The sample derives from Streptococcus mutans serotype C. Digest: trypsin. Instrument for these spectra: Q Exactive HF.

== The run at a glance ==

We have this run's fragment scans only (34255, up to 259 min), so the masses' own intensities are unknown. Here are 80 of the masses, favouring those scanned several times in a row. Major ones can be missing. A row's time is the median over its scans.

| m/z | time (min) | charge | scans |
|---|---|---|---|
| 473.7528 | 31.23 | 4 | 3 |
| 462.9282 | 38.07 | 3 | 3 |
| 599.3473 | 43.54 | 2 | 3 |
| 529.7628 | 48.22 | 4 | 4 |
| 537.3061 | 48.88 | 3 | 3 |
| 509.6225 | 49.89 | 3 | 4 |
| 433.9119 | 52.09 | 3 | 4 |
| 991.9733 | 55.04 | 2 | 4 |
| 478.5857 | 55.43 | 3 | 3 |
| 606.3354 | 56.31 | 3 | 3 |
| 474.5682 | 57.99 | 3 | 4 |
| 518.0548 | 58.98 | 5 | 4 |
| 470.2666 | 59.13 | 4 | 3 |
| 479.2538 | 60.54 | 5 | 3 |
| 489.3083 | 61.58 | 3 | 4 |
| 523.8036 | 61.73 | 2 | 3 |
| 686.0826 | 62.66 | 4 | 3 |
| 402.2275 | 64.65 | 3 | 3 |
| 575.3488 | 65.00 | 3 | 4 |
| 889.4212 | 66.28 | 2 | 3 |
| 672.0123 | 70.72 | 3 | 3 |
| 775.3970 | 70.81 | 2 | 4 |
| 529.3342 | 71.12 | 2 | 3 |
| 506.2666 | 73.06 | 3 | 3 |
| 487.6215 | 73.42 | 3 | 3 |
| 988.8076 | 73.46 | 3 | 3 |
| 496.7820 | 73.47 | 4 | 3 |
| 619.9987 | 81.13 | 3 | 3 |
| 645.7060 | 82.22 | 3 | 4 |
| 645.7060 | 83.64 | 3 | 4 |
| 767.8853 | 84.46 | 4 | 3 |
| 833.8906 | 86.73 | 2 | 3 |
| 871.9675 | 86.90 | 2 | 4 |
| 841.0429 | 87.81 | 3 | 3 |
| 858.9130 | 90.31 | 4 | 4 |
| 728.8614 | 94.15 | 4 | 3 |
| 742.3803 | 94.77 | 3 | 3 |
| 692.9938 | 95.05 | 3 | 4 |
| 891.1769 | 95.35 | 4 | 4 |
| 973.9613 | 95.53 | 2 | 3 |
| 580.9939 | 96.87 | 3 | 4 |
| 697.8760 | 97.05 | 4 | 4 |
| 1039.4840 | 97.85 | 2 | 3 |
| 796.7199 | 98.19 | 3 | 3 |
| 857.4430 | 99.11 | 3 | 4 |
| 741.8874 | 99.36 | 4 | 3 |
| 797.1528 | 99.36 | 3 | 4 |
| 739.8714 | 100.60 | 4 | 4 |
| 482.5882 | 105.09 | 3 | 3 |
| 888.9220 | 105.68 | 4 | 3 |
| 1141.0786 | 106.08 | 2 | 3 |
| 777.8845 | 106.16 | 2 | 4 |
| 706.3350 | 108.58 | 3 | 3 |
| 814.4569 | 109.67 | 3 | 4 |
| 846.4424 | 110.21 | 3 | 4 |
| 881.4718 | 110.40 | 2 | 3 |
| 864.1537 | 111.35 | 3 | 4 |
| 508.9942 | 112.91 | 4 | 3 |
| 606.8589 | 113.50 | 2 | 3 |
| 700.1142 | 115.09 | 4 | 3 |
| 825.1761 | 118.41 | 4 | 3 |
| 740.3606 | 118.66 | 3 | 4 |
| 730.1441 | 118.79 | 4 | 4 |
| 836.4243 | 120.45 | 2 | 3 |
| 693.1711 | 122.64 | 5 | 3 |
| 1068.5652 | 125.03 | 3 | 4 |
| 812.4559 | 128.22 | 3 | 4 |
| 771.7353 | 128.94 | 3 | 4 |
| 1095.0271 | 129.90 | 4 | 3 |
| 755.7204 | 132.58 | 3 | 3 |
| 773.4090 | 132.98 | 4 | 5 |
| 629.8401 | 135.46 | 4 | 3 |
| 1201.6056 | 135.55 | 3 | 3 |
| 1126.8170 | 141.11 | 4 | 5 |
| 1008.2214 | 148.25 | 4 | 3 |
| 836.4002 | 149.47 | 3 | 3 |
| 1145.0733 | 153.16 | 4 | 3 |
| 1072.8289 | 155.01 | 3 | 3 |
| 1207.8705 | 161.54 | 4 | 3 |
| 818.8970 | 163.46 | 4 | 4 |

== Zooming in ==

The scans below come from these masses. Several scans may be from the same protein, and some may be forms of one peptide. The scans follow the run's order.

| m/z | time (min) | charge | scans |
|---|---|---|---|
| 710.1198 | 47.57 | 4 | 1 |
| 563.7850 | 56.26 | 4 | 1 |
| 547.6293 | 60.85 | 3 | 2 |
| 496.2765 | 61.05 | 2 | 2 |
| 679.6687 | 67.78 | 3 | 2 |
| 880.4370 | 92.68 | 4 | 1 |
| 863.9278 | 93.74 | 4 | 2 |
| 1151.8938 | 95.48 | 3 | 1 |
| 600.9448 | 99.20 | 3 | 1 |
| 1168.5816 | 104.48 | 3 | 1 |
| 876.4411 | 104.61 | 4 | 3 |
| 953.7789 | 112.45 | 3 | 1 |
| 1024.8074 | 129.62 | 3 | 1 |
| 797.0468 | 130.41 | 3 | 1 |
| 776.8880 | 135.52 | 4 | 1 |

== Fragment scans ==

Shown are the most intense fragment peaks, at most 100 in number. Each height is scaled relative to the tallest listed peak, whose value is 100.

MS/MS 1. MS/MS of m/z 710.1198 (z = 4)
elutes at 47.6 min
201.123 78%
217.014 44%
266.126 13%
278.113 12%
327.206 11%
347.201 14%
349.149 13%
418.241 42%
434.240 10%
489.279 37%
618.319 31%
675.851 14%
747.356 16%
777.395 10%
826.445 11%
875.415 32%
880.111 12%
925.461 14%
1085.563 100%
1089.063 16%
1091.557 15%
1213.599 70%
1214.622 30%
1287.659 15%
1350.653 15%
Matched peaks: b2 201.123, HGA internal 266.126, GYG internal 278.113, y3 347.201, GYGA internal 349.149, y4 418.241, y5 489.279, y6 618.319, y14^2+ 675.851, y7 747.356, y9 875.415, y20^2+ 925.461, y11 1085.563, y13 1213.599, y14 1350.653
Candidate: TVIGYGAPTKGGTNAVHGAPLGAEEAAATR
Estimated probability: 90%
Other candidates: none close
Protein: Transketolase (tkt, Q8DW01)

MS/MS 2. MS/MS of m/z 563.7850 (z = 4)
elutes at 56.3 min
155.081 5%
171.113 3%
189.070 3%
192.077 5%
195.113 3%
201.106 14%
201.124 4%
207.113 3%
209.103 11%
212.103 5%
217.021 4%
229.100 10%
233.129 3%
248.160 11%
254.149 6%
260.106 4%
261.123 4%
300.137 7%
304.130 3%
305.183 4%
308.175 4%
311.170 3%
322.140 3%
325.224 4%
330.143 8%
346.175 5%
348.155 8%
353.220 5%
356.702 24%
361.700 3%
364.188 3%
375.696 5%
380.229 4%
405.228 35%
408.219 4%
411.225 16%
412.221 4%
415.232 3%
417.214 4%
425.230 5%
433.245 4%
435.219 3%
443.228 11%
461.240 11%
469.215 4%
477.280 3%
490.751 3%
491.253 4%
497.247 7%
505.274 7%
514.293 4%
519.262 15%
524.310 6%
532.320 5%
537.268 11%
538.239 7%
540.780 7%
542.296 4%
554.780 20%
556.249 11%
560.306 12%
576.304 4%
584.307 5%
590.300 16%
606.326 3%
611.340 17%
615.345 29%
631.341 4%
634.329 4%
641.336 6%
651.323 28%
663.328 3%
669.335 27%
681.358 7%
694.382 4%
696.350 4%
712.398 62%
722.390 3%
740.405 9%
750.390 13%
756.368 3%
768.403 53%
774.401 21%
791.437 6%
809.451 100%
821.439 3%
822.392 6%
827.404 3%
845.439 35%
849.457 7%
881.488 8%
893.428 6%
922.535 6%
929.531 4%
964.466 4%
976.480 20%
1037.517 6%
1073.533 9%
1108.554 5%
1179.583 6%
Matched peaks: y2 248.160, PGV internal 254.149, MGA internal 260.106, APM internal 300.137, AYS-H2O internal 304.130, AYS internal 322.140, YSL-H2O internal 346.175, PGVV internal 353.220, YSL internal 364.188, b8^2+ 375.696, y3 411.225, b9^2+ 425.230, b10^2+ 490.751, b5 497.247, b11^2+ 519.262, y4 524.310, y9^2+ 537.268, b12^2+ 554.780, b13^2+ 590.300, y5 611.340, b7 651.323, a8 722.390, b8 750.390, y6 774.401, y7 845.439, b9 849.457, y8 976.480, b11 1037.517, y9 1073.533, b12 1108.554, b13 1179.583
Candidate: SKSGHPGVVMGAAPMAYSLYTK
Estimated probability: 99%
Other candidates: none close
Protein: Transketolase (tkt, Q8DW01)
Likely co-fragmented peptide: AHPYSIVIPPPNVTGK (3+, m/z 563.98): b2 209.103, y3 305.183, b4 469.215, b5 556.249, y6 615.345, b6 669.335, y7 712.398, b7 768.403, y8 809.451, b8 881.488, y9 922.535

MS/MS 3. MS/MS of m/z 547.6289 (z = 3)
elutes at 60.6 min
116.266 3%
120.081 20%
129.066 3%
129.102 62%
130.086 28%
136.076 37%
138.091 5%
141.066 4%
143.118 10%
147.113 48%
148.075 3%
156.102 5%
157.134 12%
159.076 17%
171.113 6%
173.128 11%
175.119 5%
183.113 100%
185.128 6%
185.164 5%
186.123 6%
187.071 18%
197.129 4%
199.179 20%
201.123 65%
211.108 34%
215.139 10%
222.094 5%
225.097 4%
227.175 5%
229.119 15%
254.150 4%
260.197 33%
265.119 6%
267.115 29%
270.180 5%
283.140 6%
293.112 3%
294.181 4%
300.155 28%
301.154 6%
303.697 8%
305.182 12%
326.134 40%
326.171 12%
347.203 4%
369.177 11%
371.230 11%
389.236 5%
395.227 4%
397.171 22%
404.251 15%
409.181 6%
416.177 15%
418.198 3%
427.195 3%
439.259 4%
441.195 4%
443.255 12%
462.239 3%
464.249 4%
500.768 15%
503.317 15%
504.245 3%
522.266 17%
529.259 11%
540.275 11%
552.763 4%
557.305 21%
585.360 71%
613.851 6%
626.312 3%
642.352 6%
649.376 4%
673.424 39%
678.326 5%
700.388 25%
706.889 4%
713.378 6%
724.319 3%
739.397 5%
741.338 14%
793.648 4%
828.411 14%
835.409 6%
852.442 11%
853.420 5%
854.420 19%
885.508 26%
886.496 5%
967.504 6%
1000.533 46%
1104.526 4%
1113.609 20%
Matched peaks: y1-H2O 129.102, y1-NH3 130.086, y1 147.113, AI-CO internal 157.134, DA-CO internal 159.076, AI internal 185.128, GK internal 186.123, DA internal 187.071, PV internal 197.129, II-CO internal 199.179, a2 201.123, b2-H2O 211.108, II internal 227.175, b2 229.119, y2 260.197, DAI internal 300.155, b3-H2O 326.134, PVE internal 326.171, y3-H2O 371.230, y3 389.236, b4-H2O 397.171, DGKD internal 416.177, DPVE internal 441.195, y8^2+ 443.255, b9-H2O^2+ 462.239, y9^2+ 500.768, y10^2+ 557.305, y5 585.360, y11^2+ 613.851, y12^2+ 649.376, y6 700.388, y13^2+ 706.889, y8 885.508, y9 1000.533, y10 1113.609
Candidate: EVDAIIDGKDPVEIK
Estimated probability: 99%
Other candidates: none close
Protein: Transketolase (tkt, Q8DW01)
Likely co-fragmented peptide: TTHSIPESLGIVVGTK (3+, m/z 546.97): y3 305.182, y4 404.251, b4 427.195, y5 503.317, b5 540.275, y7 673.424

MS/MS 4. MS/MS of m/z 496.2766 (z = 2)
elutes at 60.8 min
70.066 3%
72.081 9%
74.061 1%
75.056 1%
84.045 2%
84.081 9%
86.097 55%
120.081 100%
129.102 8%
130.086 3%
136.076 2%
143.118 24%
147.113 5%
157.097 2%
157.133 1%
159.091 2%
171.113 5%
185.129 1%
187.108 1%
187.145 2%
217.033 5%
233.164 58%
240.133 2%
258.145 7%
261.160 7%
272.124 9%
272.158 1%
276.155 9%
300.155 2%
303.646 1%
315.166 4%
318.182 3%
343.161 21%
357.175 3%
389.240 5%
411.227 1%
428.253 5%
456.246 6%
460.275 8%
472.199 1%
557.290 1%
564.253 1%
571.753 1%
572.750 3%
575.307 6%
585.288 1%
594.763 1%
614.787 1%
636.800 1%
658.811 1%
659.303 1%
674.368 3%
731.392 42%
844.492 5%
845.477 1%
Matched peaks: imm. V 72.081, imm. E-H2O 84.045, imm. K-NH3 84.081, imm. L/I 86.097, imm. F 120.081, y1-H2O 129.102, y1-NH3 130.086, LG-CO internal 143.118, y1 147.113, GV internal 157.097, AI-CO internal 157.133, LG internal 171.113, AI internal 185.129, a2 233.164, y2-H2O 258.145, b2 261.160, GVD internal 272.124, y2 276.155, DAI internal 300.155, b3 318.182, GVDA internal 343.161, y3 389.240, y4 460.275, y5-H2O 557.290, y5 575.307, y6 674.368, y7 731.392
Candidate: FLGVDAIEK
Estimated probability: 99%
Other candidates: none close
Protein: Transketolase (tkt, Q8DW01)

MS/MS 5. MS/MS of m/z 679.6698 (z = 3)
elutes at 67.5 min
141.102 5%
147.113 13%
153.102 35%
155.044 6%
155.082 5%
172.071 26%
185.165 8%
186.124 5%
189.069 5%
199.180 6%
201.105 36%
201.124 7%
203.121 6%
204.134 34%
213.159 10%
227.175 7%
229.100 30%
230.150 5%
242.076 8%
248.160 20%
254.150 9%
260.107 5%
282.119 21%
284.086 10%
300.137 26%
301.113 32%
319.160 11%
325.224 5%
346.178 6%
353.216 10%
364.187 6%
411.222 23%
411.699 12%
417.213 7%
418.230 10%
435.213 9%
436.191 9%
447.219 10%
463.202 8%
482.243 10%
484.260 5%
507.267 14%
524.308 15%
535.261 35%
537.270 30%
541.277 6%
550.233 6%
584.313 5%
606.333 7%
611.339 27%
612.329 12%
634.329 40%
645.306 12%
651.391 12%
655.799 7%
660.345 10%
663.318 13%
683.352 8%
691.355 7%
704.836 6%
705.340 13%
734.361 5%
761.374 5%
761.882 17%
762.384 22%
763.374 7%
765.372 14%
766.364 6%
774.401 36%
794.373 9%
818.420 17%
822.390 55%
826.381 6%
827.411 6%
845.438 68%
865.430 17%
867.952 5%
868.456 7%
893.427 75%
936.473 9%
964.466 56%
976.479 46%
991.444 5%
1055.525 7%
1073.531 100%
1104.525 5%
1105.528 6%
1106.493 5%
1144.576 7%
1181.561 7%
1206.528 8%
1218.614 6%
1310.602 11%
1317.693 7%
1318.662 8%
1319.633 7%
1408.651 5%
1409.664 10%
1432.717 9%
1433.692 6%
Relative to scan 2, the neutral mass is about 215.12 Da lighter. The peaks in common include that scan's y3, y4, y5, y6, y7, y8, y9 and y9^2+. Shifted by that mass: that scan's b5 to 282.119 (b3 here), b7 to 436.191 (b5 here), b8 to 535.261 (b6 here), b9 to 634.329 (b7 here), b11 to 822.390 (b9 here).
Matched peaks: y1 147.113, PG internal 155.082, MG internal 189.069, PM-CO internal 201.105, SL internal 201.124, PM internal 229.100, y2-H2O 230.150, y2 248.160, PGV internal 254.150, MGA internal 260.107, b3 282.119, APM internal 300.137, YSL-H2O internal 346.178, PGVV internal 353.216, YSL internal 364.187, y3 411.222, b9^2+ 411.699, b5 436.191, b10^2+ 447.219, PMAY internal 463.202, PGVVM internal 484.260, a6 507.267, y4 524.308, b6 535.261, y9^2+ 537.270, PGVVMG internal 541.277, PMAYS internal 550.233, a7 606.333, y5 611.339, b7 634.329, PMAYSL internal 663.318, b8 765.372, y6 774.401, b9 822.390, y7 845.438, a10 865.430, b10 893.427, a11 936.473, b11 964.466, y8 976.479, y9-H2O 1055.525, y9 1073.531, y10 1144.576, b15-H2O 1408.651
Candidate: SGHPGVVMGAAPMAYSLYTK
Estimated probability: 99%
Other candidates: none close
Protein: Transketolase (tkt, Q8DW01)

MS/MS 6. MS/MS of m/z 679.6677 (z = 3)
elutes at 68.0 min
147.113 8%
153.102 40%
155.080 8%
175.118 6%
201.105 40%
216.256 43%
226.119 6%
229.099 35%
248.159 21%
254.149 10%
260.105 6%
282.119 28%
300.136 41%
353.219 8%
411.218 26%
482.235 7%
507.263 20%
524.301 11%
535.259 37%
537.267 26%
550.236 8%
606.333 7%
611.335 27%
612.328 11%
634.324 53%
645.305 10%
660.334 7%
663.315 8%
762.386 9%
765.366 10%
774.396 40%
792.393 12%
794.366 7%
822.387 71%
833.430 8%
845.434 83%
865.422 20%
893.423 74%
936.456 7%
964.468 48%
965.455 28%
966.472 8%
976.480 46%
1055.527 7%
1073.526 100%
Same precursor as scan 5. The peaks in common include scan 5's y3, y4, y5, y6, y7, y8, y9 and y9^2+.
Matched peaks: y1 147.113, PG internal 155.080, PM-CO internal 201.105, PM internal 229.099, y2 248.159, PGV internal 254.149, MGA internal 260.105, b3 282.119, APM internal 300.136, PGVV internal 353.219, y3 411.218, a6 507.263, y4 524.301, b6 535.259, y9^2+ 537.267, a7 606.333, y5 611.335, b7 634.324, PMAYSL internal 663.315, b8 765.366, y6 774.396, y15-H2O^2+ 792.393, b9 822.387, y7 845.434, b10 893.423, b11 964.468, y19-H2O^2+ 966.472, y8 976.480, y9-H2O 1055.527, y9 1073.526
Candidate: SGHPGVVMGAAPMAYSLYTK
Estimated probability: 99%
Other candidates: none close
Protein: Transketolase (tkt, Q8DW01)

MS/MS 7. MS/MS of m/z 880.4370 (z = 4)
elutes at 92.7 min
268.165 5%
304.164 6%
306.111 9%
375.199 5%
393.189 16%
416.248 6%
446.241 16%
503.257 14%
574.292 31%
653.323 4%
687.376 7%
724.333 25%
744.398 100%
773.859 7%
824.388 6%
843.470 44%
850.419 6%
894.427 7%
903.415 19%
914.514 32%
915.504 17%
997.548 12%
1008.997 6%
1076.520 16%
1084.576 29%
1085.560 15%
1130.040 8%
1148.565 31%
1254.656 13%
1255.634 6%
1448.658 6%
Matched peaks: GPL internal 268.165, y2 304.164, SM[Oxidation]A internal 306.111, y3 375.199, b4 393.189, y4 503.257, y5 574.292, y6 687.376, b14^2+ 724.333, y7 744.398, b15^2+ 773.859, b16^2+ 824.388, y8 843.470, b18-H2O^2+ 894.427, b18^2+ 903.415, y9 914.514, y11-CH4SO 1084.576, y22-NH3^2+ 1085.560, y11 1148.565
Candidate: TPGHPEYGHTVGVDVTTGPLGQGISM[Oxidation]AVGLAQAER
Estimated probability: 90%
Other candidates: none close
Protein: Transketolase (tkt, Q8DW01)

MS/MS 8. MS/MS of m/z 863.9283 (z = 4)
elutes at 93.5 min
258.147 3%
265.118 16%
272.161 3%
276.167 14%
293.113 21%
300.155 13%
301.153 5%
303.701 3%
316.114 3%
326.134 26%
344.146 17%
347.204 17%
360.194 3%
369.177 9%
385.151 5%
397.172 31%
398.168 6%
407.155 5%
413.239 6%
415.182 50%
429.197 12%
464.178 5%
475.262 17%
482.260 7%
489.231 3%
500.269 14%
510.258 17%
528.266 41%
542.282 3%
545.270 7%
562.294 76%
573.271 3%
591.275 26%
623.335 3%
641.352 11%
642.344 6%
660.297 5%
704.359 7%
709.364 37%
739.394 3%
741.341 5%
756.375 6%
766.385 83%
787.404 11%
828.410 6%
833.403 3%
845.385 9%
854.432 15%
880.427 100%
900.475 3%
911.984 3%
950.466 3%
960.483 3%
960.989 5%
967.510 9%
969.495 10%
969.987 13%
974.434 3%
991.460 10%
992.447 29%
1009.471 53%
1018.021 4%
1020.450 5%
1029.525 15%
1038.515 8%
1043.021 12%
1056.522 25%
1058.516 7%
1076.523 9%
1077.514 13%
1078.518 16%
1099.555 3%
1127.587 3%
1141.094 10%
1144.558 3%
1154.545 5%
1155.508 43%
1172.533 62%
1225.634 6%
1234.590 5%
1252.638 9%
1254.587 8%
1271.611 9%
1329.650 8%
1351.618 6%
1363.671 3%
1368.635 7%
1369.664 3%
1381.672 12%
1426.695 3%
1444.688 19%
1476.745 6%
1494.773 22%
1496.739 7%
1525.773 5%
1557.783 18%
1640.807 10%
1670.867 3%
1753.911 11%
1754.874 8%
Matched peaks: KE internal 258.147, YE-CO internal 265.118, y2 276.167, YE internal 293.113, DAI internal 300.155, DGK internal 301.153, EAD internal 316.114, b3-H2O 326.134, b3 344.146, y3 347.204, PVY internal 360.194, b4-H2O 397.172, YEN internal 407.155, DAII internal 413.239, b4 415.182, YENG internal 464.178, y4 475.262, PVYE internal 489.231, a5 500.269, b5-H2O 510.258, b5 528.266, y5-NH3 545.270, y5 562.294, b6-H2O 623.335, b6 641.352, PVYENG internal 660.297, y6 709.364, b7 756.375, y7 766.385, y8 880.427, b17^2+ 911.984, b18-H2O^2+ 960.483, b18-H2O^2+ 13C 960.989, b18^2+ 969.495, y9-H2O 991.460, y9-NH3 992.447, y9 1009.471, b10-H2O 1038.515, b19^2+ 1043.021, b10 1056.522, y10-NH3 1155.508, y10 1172.533, b12 1252.638, y11 1271.611, y12-NH3 1351.618, b13-H2O 1363.671, b14 1494.773
Candidate: EVDAIIDGKDPVEIKEADFPVYENGFSQATR
Estimated probability: 99%
Other candidates: none close
Protein: Transketolase (tkt, Q8DW01)

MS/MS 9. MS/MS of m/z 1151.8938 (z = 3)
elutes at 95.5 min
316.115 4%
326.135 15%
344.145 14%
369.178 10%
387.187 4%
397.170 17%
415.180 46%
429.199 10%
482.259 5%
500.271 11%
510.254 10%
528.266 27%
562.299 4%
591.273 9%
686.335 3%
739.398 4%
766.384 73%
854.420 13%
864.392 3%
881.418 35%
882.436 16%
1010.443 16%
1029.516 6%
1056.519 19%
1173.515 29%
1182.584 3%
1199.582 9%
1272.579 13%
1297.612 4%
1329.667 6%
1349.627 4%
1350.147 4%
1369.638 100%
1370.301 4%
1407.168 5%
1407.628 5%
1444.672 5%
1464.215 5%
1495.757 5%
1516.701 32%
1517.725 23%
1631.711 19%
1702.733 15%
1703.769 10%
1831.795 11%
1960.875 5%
Compared with scan 8, this peptide measures about 0.98 Da heavier. Recurring here: that scan's b3, b4, b5, b10, y5 and y7. Moved by the same mass: that scan's y8 to 881.418, y9 to 1010.443, y10 to 1173.515, y11 to 1272.579.
Matched peaks: EAD internal 316.115, b3-H2O 326.135, b3 344.145, a4 387.187, b4-H2O 397.170, b4 415.180, a5 500.271, b5-H2O 510.254, b5 528.266, y5 562.299, y7 766.384, y8-NH3 864.392, y8 881.418, y9 1010.443, b10 1056.519, y10 1173.515, y21^2+ 1199.582, y11 1272.579, y12 1369.638, y25^2+ 1407.168, y13 1516.701, y14 1631.711, y16 1831.795
Candidate: EVDAIIDGKDPVEIKEADFPVYEN[Deamidated]GFSQATR
Estimated probability: 99%
Other candidates: none close
Protein: Transketolase (tkt, Q8DW01)

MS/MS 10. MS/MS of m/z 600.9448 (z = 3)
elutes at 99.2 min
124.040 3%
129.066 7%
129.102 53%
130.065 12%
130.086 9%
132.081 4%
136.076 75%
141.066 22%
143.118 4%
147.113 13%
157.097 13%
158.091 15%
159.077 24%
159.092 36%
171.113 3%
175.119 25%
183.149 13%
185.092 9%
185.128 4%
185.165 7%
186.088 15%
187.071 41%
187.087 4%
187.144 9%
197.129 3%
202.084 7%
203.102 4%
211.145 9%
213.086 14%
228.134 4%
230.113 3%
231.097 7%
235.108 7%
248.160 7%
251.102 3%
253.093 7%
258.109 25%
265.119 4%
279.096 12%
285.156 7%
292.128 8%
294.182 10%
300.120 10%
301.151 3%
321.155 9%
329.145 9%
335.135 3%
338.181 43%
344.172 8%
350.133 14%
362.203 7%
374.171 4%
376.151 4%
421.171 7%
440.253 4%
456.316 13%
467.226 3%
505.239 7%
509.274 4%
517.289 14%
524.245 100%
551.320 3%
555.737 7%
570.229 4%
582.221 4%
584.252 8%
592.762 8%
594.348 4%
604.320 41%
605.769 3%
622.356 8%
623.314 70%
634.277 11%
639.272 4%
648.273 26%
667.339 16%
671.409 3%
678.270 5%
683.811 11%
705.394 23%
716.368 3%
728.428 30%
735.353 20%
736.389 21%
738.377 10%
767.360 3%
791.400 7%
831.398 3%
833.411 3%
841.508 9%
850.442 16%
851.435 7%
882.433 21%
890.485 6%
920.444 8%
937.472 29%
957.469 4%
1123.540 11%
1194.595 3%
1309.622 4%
Matched peaks: VG-CO internal 129.102, imm. Y 136.076, VG internal 157.097, y1-NH3 158.091, a2 159.077, imm. W 159.092, y1 175.119, b2 187.071, SN internal 202.084, NL internal 228.134, a3 230.113, AY internal 235.108, YD-CO internal 251.102, b3 258.109, YD internal 279.096, a4 301.151, y2-NH3 321.155, b4 329.145, y2 338.181, AYD internal 350.133, AAYD internal 421.171, y3 467.226, y4 524.245, y5 623.314, b7 678.270, y7-NH3 833.411, y7 850.442, y8-NH3 920.444, y8 937.472, y9 1123.540, y10 1194.595, y11 1309.622
Candidate: GEAAYDAWSNLVGEYR
Estimated probability: 99%
Other candidates: none close
Protein: Transketolase (tkt, Q8DW01)
Likely co-fragmented peptide: IYNNITELIGNTPIVK (3+, m/z 601.34): y1 147.113, y4 456.316, b4 505.239, y6 671.409, y7 728.428, y8 841.508

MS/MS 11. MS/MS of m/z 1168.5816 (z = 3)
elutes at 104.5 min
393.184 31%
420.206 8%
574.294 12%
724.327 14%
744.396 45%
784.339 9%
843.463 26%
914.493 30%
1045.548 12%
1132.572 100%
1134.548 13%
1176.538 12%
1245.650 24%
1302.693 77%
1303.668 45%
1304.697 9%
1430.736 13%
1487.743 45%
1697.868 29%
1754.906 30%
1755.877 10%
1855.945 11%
Matched peaks: b4 393.184, y5 574.294, b14^2+ 724.327, y7 744.396, y8 843.463, y9 914.493, y10 1045.548, y11 1132.572, b11 1176.538, y12 1245.650, y13 1302.693, y14 1430.736, y15 1487.743, y17 1697.868, y18 1754.906, y19 1855.945
Candidate: TPGHPEYGHTVGVDVTTGPLGQGISMAVGLAQAER via the M+1 peak
Estimated probability: 90%
Other candidates: none close
Protein: Transketolase (tkt, Q8DW01)

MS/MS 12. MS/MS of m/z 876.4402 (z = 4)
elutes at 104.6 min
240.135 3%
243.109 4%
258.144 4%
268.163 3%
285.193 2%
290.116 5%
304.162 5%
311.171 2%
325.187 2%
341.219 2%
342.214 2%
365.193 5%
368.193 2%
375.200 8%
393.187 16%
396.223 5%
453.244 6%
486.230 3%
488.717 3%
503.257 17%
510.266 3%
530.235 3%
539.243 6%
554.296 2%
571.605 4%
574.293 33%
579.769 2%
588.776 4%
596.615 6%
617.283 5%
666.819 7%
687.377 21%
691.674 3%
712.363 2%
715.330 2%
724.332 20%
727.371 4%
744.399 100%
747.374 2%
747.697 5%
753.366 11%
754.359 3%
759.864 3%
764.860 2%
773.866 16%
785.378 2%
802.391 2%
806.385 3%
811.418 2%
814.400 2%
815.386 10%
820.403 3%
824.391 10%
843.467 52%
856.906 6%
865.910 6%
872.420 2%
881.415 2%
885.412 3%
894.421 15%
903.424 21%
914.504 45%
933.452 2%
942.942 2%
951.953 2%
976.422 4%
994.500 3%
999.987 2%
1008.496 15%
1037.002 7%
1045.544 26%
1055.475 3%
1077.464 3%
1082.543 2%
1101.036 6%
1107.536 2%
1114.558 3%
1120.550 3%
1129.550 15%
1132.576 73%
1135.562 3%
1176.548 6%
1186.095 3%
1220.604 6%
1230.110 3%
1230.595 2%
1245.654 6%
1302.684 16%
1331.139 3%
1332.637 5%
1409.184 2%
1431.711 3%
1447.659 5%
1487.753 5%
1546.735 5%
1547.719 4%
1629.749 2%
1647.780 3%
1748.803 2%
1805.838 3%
Compared with scan 7, this peptide measures about 15.99 Da lighter. Recurring here: scan 7's y2, y3, y4, y5, y6, y7, y8 and y9. Shifted by that mass: scan 7's y11 to 1132.576.
Matched peaks: TVG-H2O internal 240.135, GQG internal 243.109, TVG internal 258.144, GPL internal 268.163, SMA internal 290.116, y2 304.162, GPLG internal 325.187, AVGL internal 341.219, a4 365.193, y3 375.200, b4 393.187, PLGQ internal 396.223, PLGQG internal 453.244, y4-NH3 486.230, b9^2+ 488.717, y4 503.257, b10-H2O^2+ 530.235, b10^2+ 539.243, y5 574.293, b11-H2O^2+ 579.769, b11^2+ 588.776, b12^2+ 617.283, b13^2+ 666.819, y6 687.377, b21^3+ 691.674, b14-H2O^2+ 715.330, b14^2+ 724.332, y7-NH3 727.371, y7 744.399, b23^3+ 753.366, b15-H2O^2+ 764.860, b15^2+ 773.866, b16-H2O^2+ 815.386, b16^2+ 824.391, y8 843.467, b17-H2O^2+ 865.910, b18-H2O^2+ 894.421, b18^2+ 903.424, y9 914.504, b19-H2O^2+ 942.942, b19^2+ 951.953, b9 976.422, b20^2+ 1008.496, b21^2+ 1037.002, y10 1045.544, b10 1077.464, b22^2+ 1101.036, y11-H2O 1114.558, b23-H2O^2+ 1120.550, b23^2+ 1129.550, y11 1132.576, b11 1176.548, b24^2+ 1186.095, b25-H2O^2+ 1220.604, y12 1245.654, y13 1302.684, b13 1332.637, b14 1447.659, y15 1487.753, b15 1546.735, b16-H2O 1629.749, b16 1647.780, b17 1748.803, b18 1805.838
Candidate: TPGHPEYGHTVGVDVTTGPLGQGISMAVGLAQAER
Estimated probability: 99%
Other candidates: none close
Protein: Transketolase (tkt, Q8DW01)

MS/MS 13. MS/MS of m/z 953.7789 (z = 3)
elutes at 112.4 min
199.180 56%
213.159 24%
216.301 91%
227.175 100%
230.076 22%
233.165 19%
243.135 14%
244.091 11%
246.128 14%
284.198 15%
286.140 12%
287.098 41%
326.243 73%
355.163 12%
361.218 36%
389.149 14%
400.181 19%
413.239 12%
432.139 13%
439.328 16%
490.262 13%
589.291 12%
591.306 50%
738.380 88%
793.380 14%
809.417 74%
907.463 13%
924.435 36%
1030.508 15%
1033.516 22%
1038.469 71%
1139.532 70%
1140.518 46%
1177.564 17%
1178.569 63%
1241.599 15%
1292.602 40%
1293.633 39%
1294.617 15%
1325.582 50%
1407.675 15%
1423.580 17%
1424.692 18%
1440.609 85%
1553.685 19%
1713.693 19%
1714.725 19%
Matched peaks: a2 199.180, IV internal 213.159, b2 227.175, ND internal 230.076, LDG internal 286.140, b3 326.243, y3 361.218, DIC[Carbamidomethyl] internal 389.149, b4 439.328, y4 490.262, y5 591.306, y6 738.380, y7 809.417, y8 924.435, b9 1033.516, y9 1038.469, y10 1139.532, y12 1325.582, y13-NH3 1423.580, y13 1440.609, y14 1553.685
Candidate: LIVLYDSNDIC[Carbamidomethyl]LDGETNDAFTESVR
Estimated probability: 99%
Other candidates: none close
Protein: Transketolase (tkt, Q8DW01)

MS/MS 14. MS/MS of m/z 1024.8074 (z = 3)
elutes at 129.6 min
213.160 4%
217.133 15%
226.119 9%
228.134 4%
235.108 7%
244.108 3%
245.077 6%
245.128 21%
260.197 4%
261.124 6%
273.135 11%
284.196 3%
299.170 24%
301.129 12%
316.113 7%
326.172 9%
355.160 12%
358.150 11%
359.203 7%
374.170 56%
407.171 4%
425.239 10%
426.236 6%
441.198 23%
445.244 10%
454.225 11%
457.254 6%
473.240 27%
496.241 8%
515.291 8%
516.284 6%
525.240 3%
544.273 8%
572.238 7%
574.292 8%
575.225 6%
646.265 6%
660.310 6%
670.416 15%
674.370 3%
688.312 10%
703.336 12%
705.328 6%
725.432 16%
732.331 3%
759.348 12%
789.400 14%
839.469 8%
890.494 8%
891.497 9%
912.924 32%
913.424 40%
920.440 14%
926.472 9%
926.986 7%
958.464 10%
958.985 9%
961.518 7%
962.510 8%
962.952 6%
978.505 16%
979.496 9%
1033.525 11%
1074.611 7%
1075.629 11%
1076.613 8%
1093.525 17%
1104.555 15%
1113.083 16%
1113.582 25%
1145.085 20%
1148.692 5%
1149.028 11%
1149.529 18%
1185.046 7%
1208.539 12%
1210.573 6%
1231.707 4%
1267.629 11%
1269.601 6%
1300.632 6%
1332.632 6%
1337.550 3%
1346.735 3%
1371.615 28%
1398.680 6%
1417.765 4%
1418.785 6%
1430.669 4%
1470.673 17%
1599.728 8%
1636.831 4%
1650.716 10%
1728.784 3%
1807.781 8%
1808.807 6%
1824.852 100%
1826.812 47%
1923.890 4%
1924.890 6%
Matched peaks: b3 299.170, EVP internal 326.172, PQE internal 355.160, NWG internal 358.150, PFE internal 374.170, WGY internal 407.171, EVPQ internal 454.225, PFEV internal 473.240, b5-NH3 525.240, y5 574.292, b6-NH3 688.312, y6 703.336, b6 705.328, b7-NH3 759.348, y15^2+ 912.924, y15^2+ 13C 913.424, y8 978.505, y9 1093.525, y19^2+ 1149.028, b10 1149.529, y10 1208.539, y11 1371.615, y12 1470.673, y13 1599.728, y15-NH3 1807.781, y15 1824.852, y16 1923.890, y16 13C 1924.890
Candidate: ALNWGYAPFEVPQEVYDDFKENVADR
Estimated probability: 90%
Other candidates: none close
Protein: Transketolase (tkt, Q8DW01)

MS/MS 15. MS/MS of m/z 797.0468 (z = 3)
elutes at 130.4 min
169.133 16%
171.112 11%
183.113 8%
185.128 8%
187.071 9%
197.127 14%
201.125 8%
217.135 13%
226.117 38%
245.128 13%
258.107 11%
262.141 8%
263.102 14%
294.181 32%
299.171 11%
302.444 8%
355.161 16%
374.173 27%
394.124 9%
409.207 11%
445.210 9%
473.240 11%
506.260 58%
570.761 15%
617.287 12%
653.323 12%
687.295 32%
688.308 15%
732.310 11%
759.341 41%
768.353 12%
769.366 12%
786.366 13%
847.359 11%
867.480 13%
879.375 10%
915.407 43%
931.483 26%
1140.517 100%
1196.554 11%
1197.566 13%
Matched peaks: VP-CO internal 169.133, b2 185.128, VP internal 197.127, PF-CO internal 217.135, PQ internal 226.117, PF internal 245.128, QE internal 258.107, DF internal 263.102, y2 294.181, b3 299.171, PQE internal 355.161, PFE internal 374.173, YDD internal 394.124, y3 409.207, APFE internal 445.210, PFEV internal 473.240, y9^2+ 570.761, y5 687.295, b6-NH3 688.308, b7-NH3 759.341, y6-H2O 768.353, y6 786.366, y7 915.407, y9 1140.517
Candidate: ALNWGYAPFEVPQEVYDDFK via the M+1 peak
Estimated probability: 90%
Other candidates: none close
Protein: Transketolase (tkt, Q8DW01)

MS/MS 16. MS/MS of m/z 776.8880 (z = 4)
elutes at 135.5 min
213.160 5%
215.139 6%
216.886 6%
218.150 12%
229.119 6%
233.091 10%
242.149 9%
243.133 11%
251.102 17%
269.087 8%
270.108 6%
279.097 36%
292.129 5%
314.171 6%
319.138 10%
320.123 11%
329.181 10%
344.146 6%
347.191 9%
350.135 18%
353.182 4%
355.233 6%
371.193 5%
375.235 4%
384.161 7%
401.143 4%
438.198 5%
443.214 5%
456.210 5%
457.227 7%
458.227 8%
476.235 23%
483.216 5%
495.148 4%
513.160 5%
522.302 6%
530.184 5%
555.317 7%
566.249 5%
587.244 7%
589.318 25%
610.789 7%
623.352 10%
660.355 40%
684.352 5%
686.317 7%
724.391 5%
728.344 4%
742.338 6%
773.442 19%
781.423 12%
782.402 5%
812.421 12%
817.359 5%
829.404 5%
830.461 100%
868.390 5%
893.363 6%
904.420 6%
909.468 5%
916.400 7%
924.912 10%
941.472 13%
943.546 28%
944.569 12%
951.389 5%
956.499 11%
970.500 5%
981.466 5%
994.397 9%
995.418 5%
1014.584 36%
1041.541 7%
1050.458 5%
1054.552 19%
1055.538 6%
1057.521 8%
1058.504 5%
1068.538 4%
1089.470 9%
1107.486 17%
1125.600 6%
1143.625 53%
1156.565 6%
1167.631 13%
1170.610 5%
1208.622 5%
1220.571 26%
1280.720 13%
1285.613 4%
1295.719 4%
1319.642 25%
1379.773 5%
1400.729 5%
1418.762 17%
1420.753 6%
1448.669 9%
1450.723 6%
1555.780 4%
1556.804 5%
Matched peaks: LV internal 213.160, TI internal 215.139, y2 218.150, VE internal 229.119, AIG internal 242.149, IE internal 243.133, a2 251.102, b2 279.097, AYG internal 292.129, IEA internal 314.171, y3-H2O 329.181, VED internal 344.146, y3 347.191, b3 350.135, AIGL internal 355.233, EAIG internal 371.193, DGNN internal 401.143, AIEE internal 443.214, LVED internal 457.227, y4-H2O 458.227, y4 476.235, y5 589.318, b10^2+ 610.789, y6 660.355, y7 773.442, y8 830.461, b7 893.363, b16-NH3^2+ 916.400, b16^2+ 924.912, y9 943.546, b8 994.397, y10 1014.584, b9-H2O 1089.470, b9 1107.486, y11 1143.625, b10 1220.571, b11 1319.642
Candidate: YDAYGWHTILVEDGNNIEAIGLAIEEAK
Estimated probability: 99%
Other candidates: none close
Protein: Transketolase (tkt, Q8DW01)

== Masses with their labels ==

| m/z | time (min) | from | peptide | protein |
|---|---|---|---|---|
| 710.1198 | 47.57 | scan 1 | TVIGYGAPTKGGTNAVHGAPLGAEEAAATR | tkt |
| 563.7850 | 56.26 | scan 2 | SKSGHPGVVMGAAPMAYSLYTK | tkt |
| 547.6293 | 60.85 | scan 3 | EVDAIIDGKDPVEIK | tkt |
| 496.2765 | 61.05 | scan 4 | FLGVDAIEK | tkt |
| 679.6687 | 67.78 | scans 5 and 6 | SGHPGVVMGAAPMAYSLYTK | tkt |
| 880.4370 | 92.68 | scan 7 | TPGHPEYGHTVGVDVTTGPLGQGISM[Oxidation]AVGLAQAER | tkt |
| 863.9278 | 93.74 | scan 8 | EVDAIIDGKDPVEIKEADFPVYENGFSQATR | tkt |
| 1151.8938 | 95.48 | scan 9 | EVDAIIDGKDPVEIKEADFPVYEN[Deamidated]GFSQATR | tkt |
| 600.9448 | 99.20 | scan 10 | GEAAYDAWSNLVGEYR | tkt |
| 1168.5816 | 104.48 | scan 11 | TPGHPEYGHTVGVDVTTGPLGQGISMAVGLAQAER via the M+1 peak | tkt |
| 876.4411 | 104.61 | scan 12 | TPGHPEYGHTVGVDVTTGPLGQGISMAVGLAQAER | tkt |
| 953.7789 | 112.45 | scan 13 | LIVLYDSNDIC[Carbamidomethyl]LDGETNDAFTESVR | tkt |
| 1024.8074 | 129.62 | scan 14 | ALNWGYAPFEVPQEVYDDFKENVADR | tkt |
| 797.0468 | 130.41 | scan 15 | ALNWGYAPFEVPQEVYDDFK via the M+1 peak | tkt |
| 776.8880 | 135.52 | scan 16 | YDAYGWHTILVEDGNNIEAIGLAIEEAK | tkt |

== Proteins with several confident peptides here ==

- Scans 1, 2, 3, 4, 5, 6, 7, 8, 9, 10, 11, 12, 13, 14, 15 and 16: 12 peptides of Transketolase (tkt, Q8DW01). These scans cover residues 11-41, 96-130, 177-201, 204-231, 243-272, 274-315 and 324-354 of its 658 residues.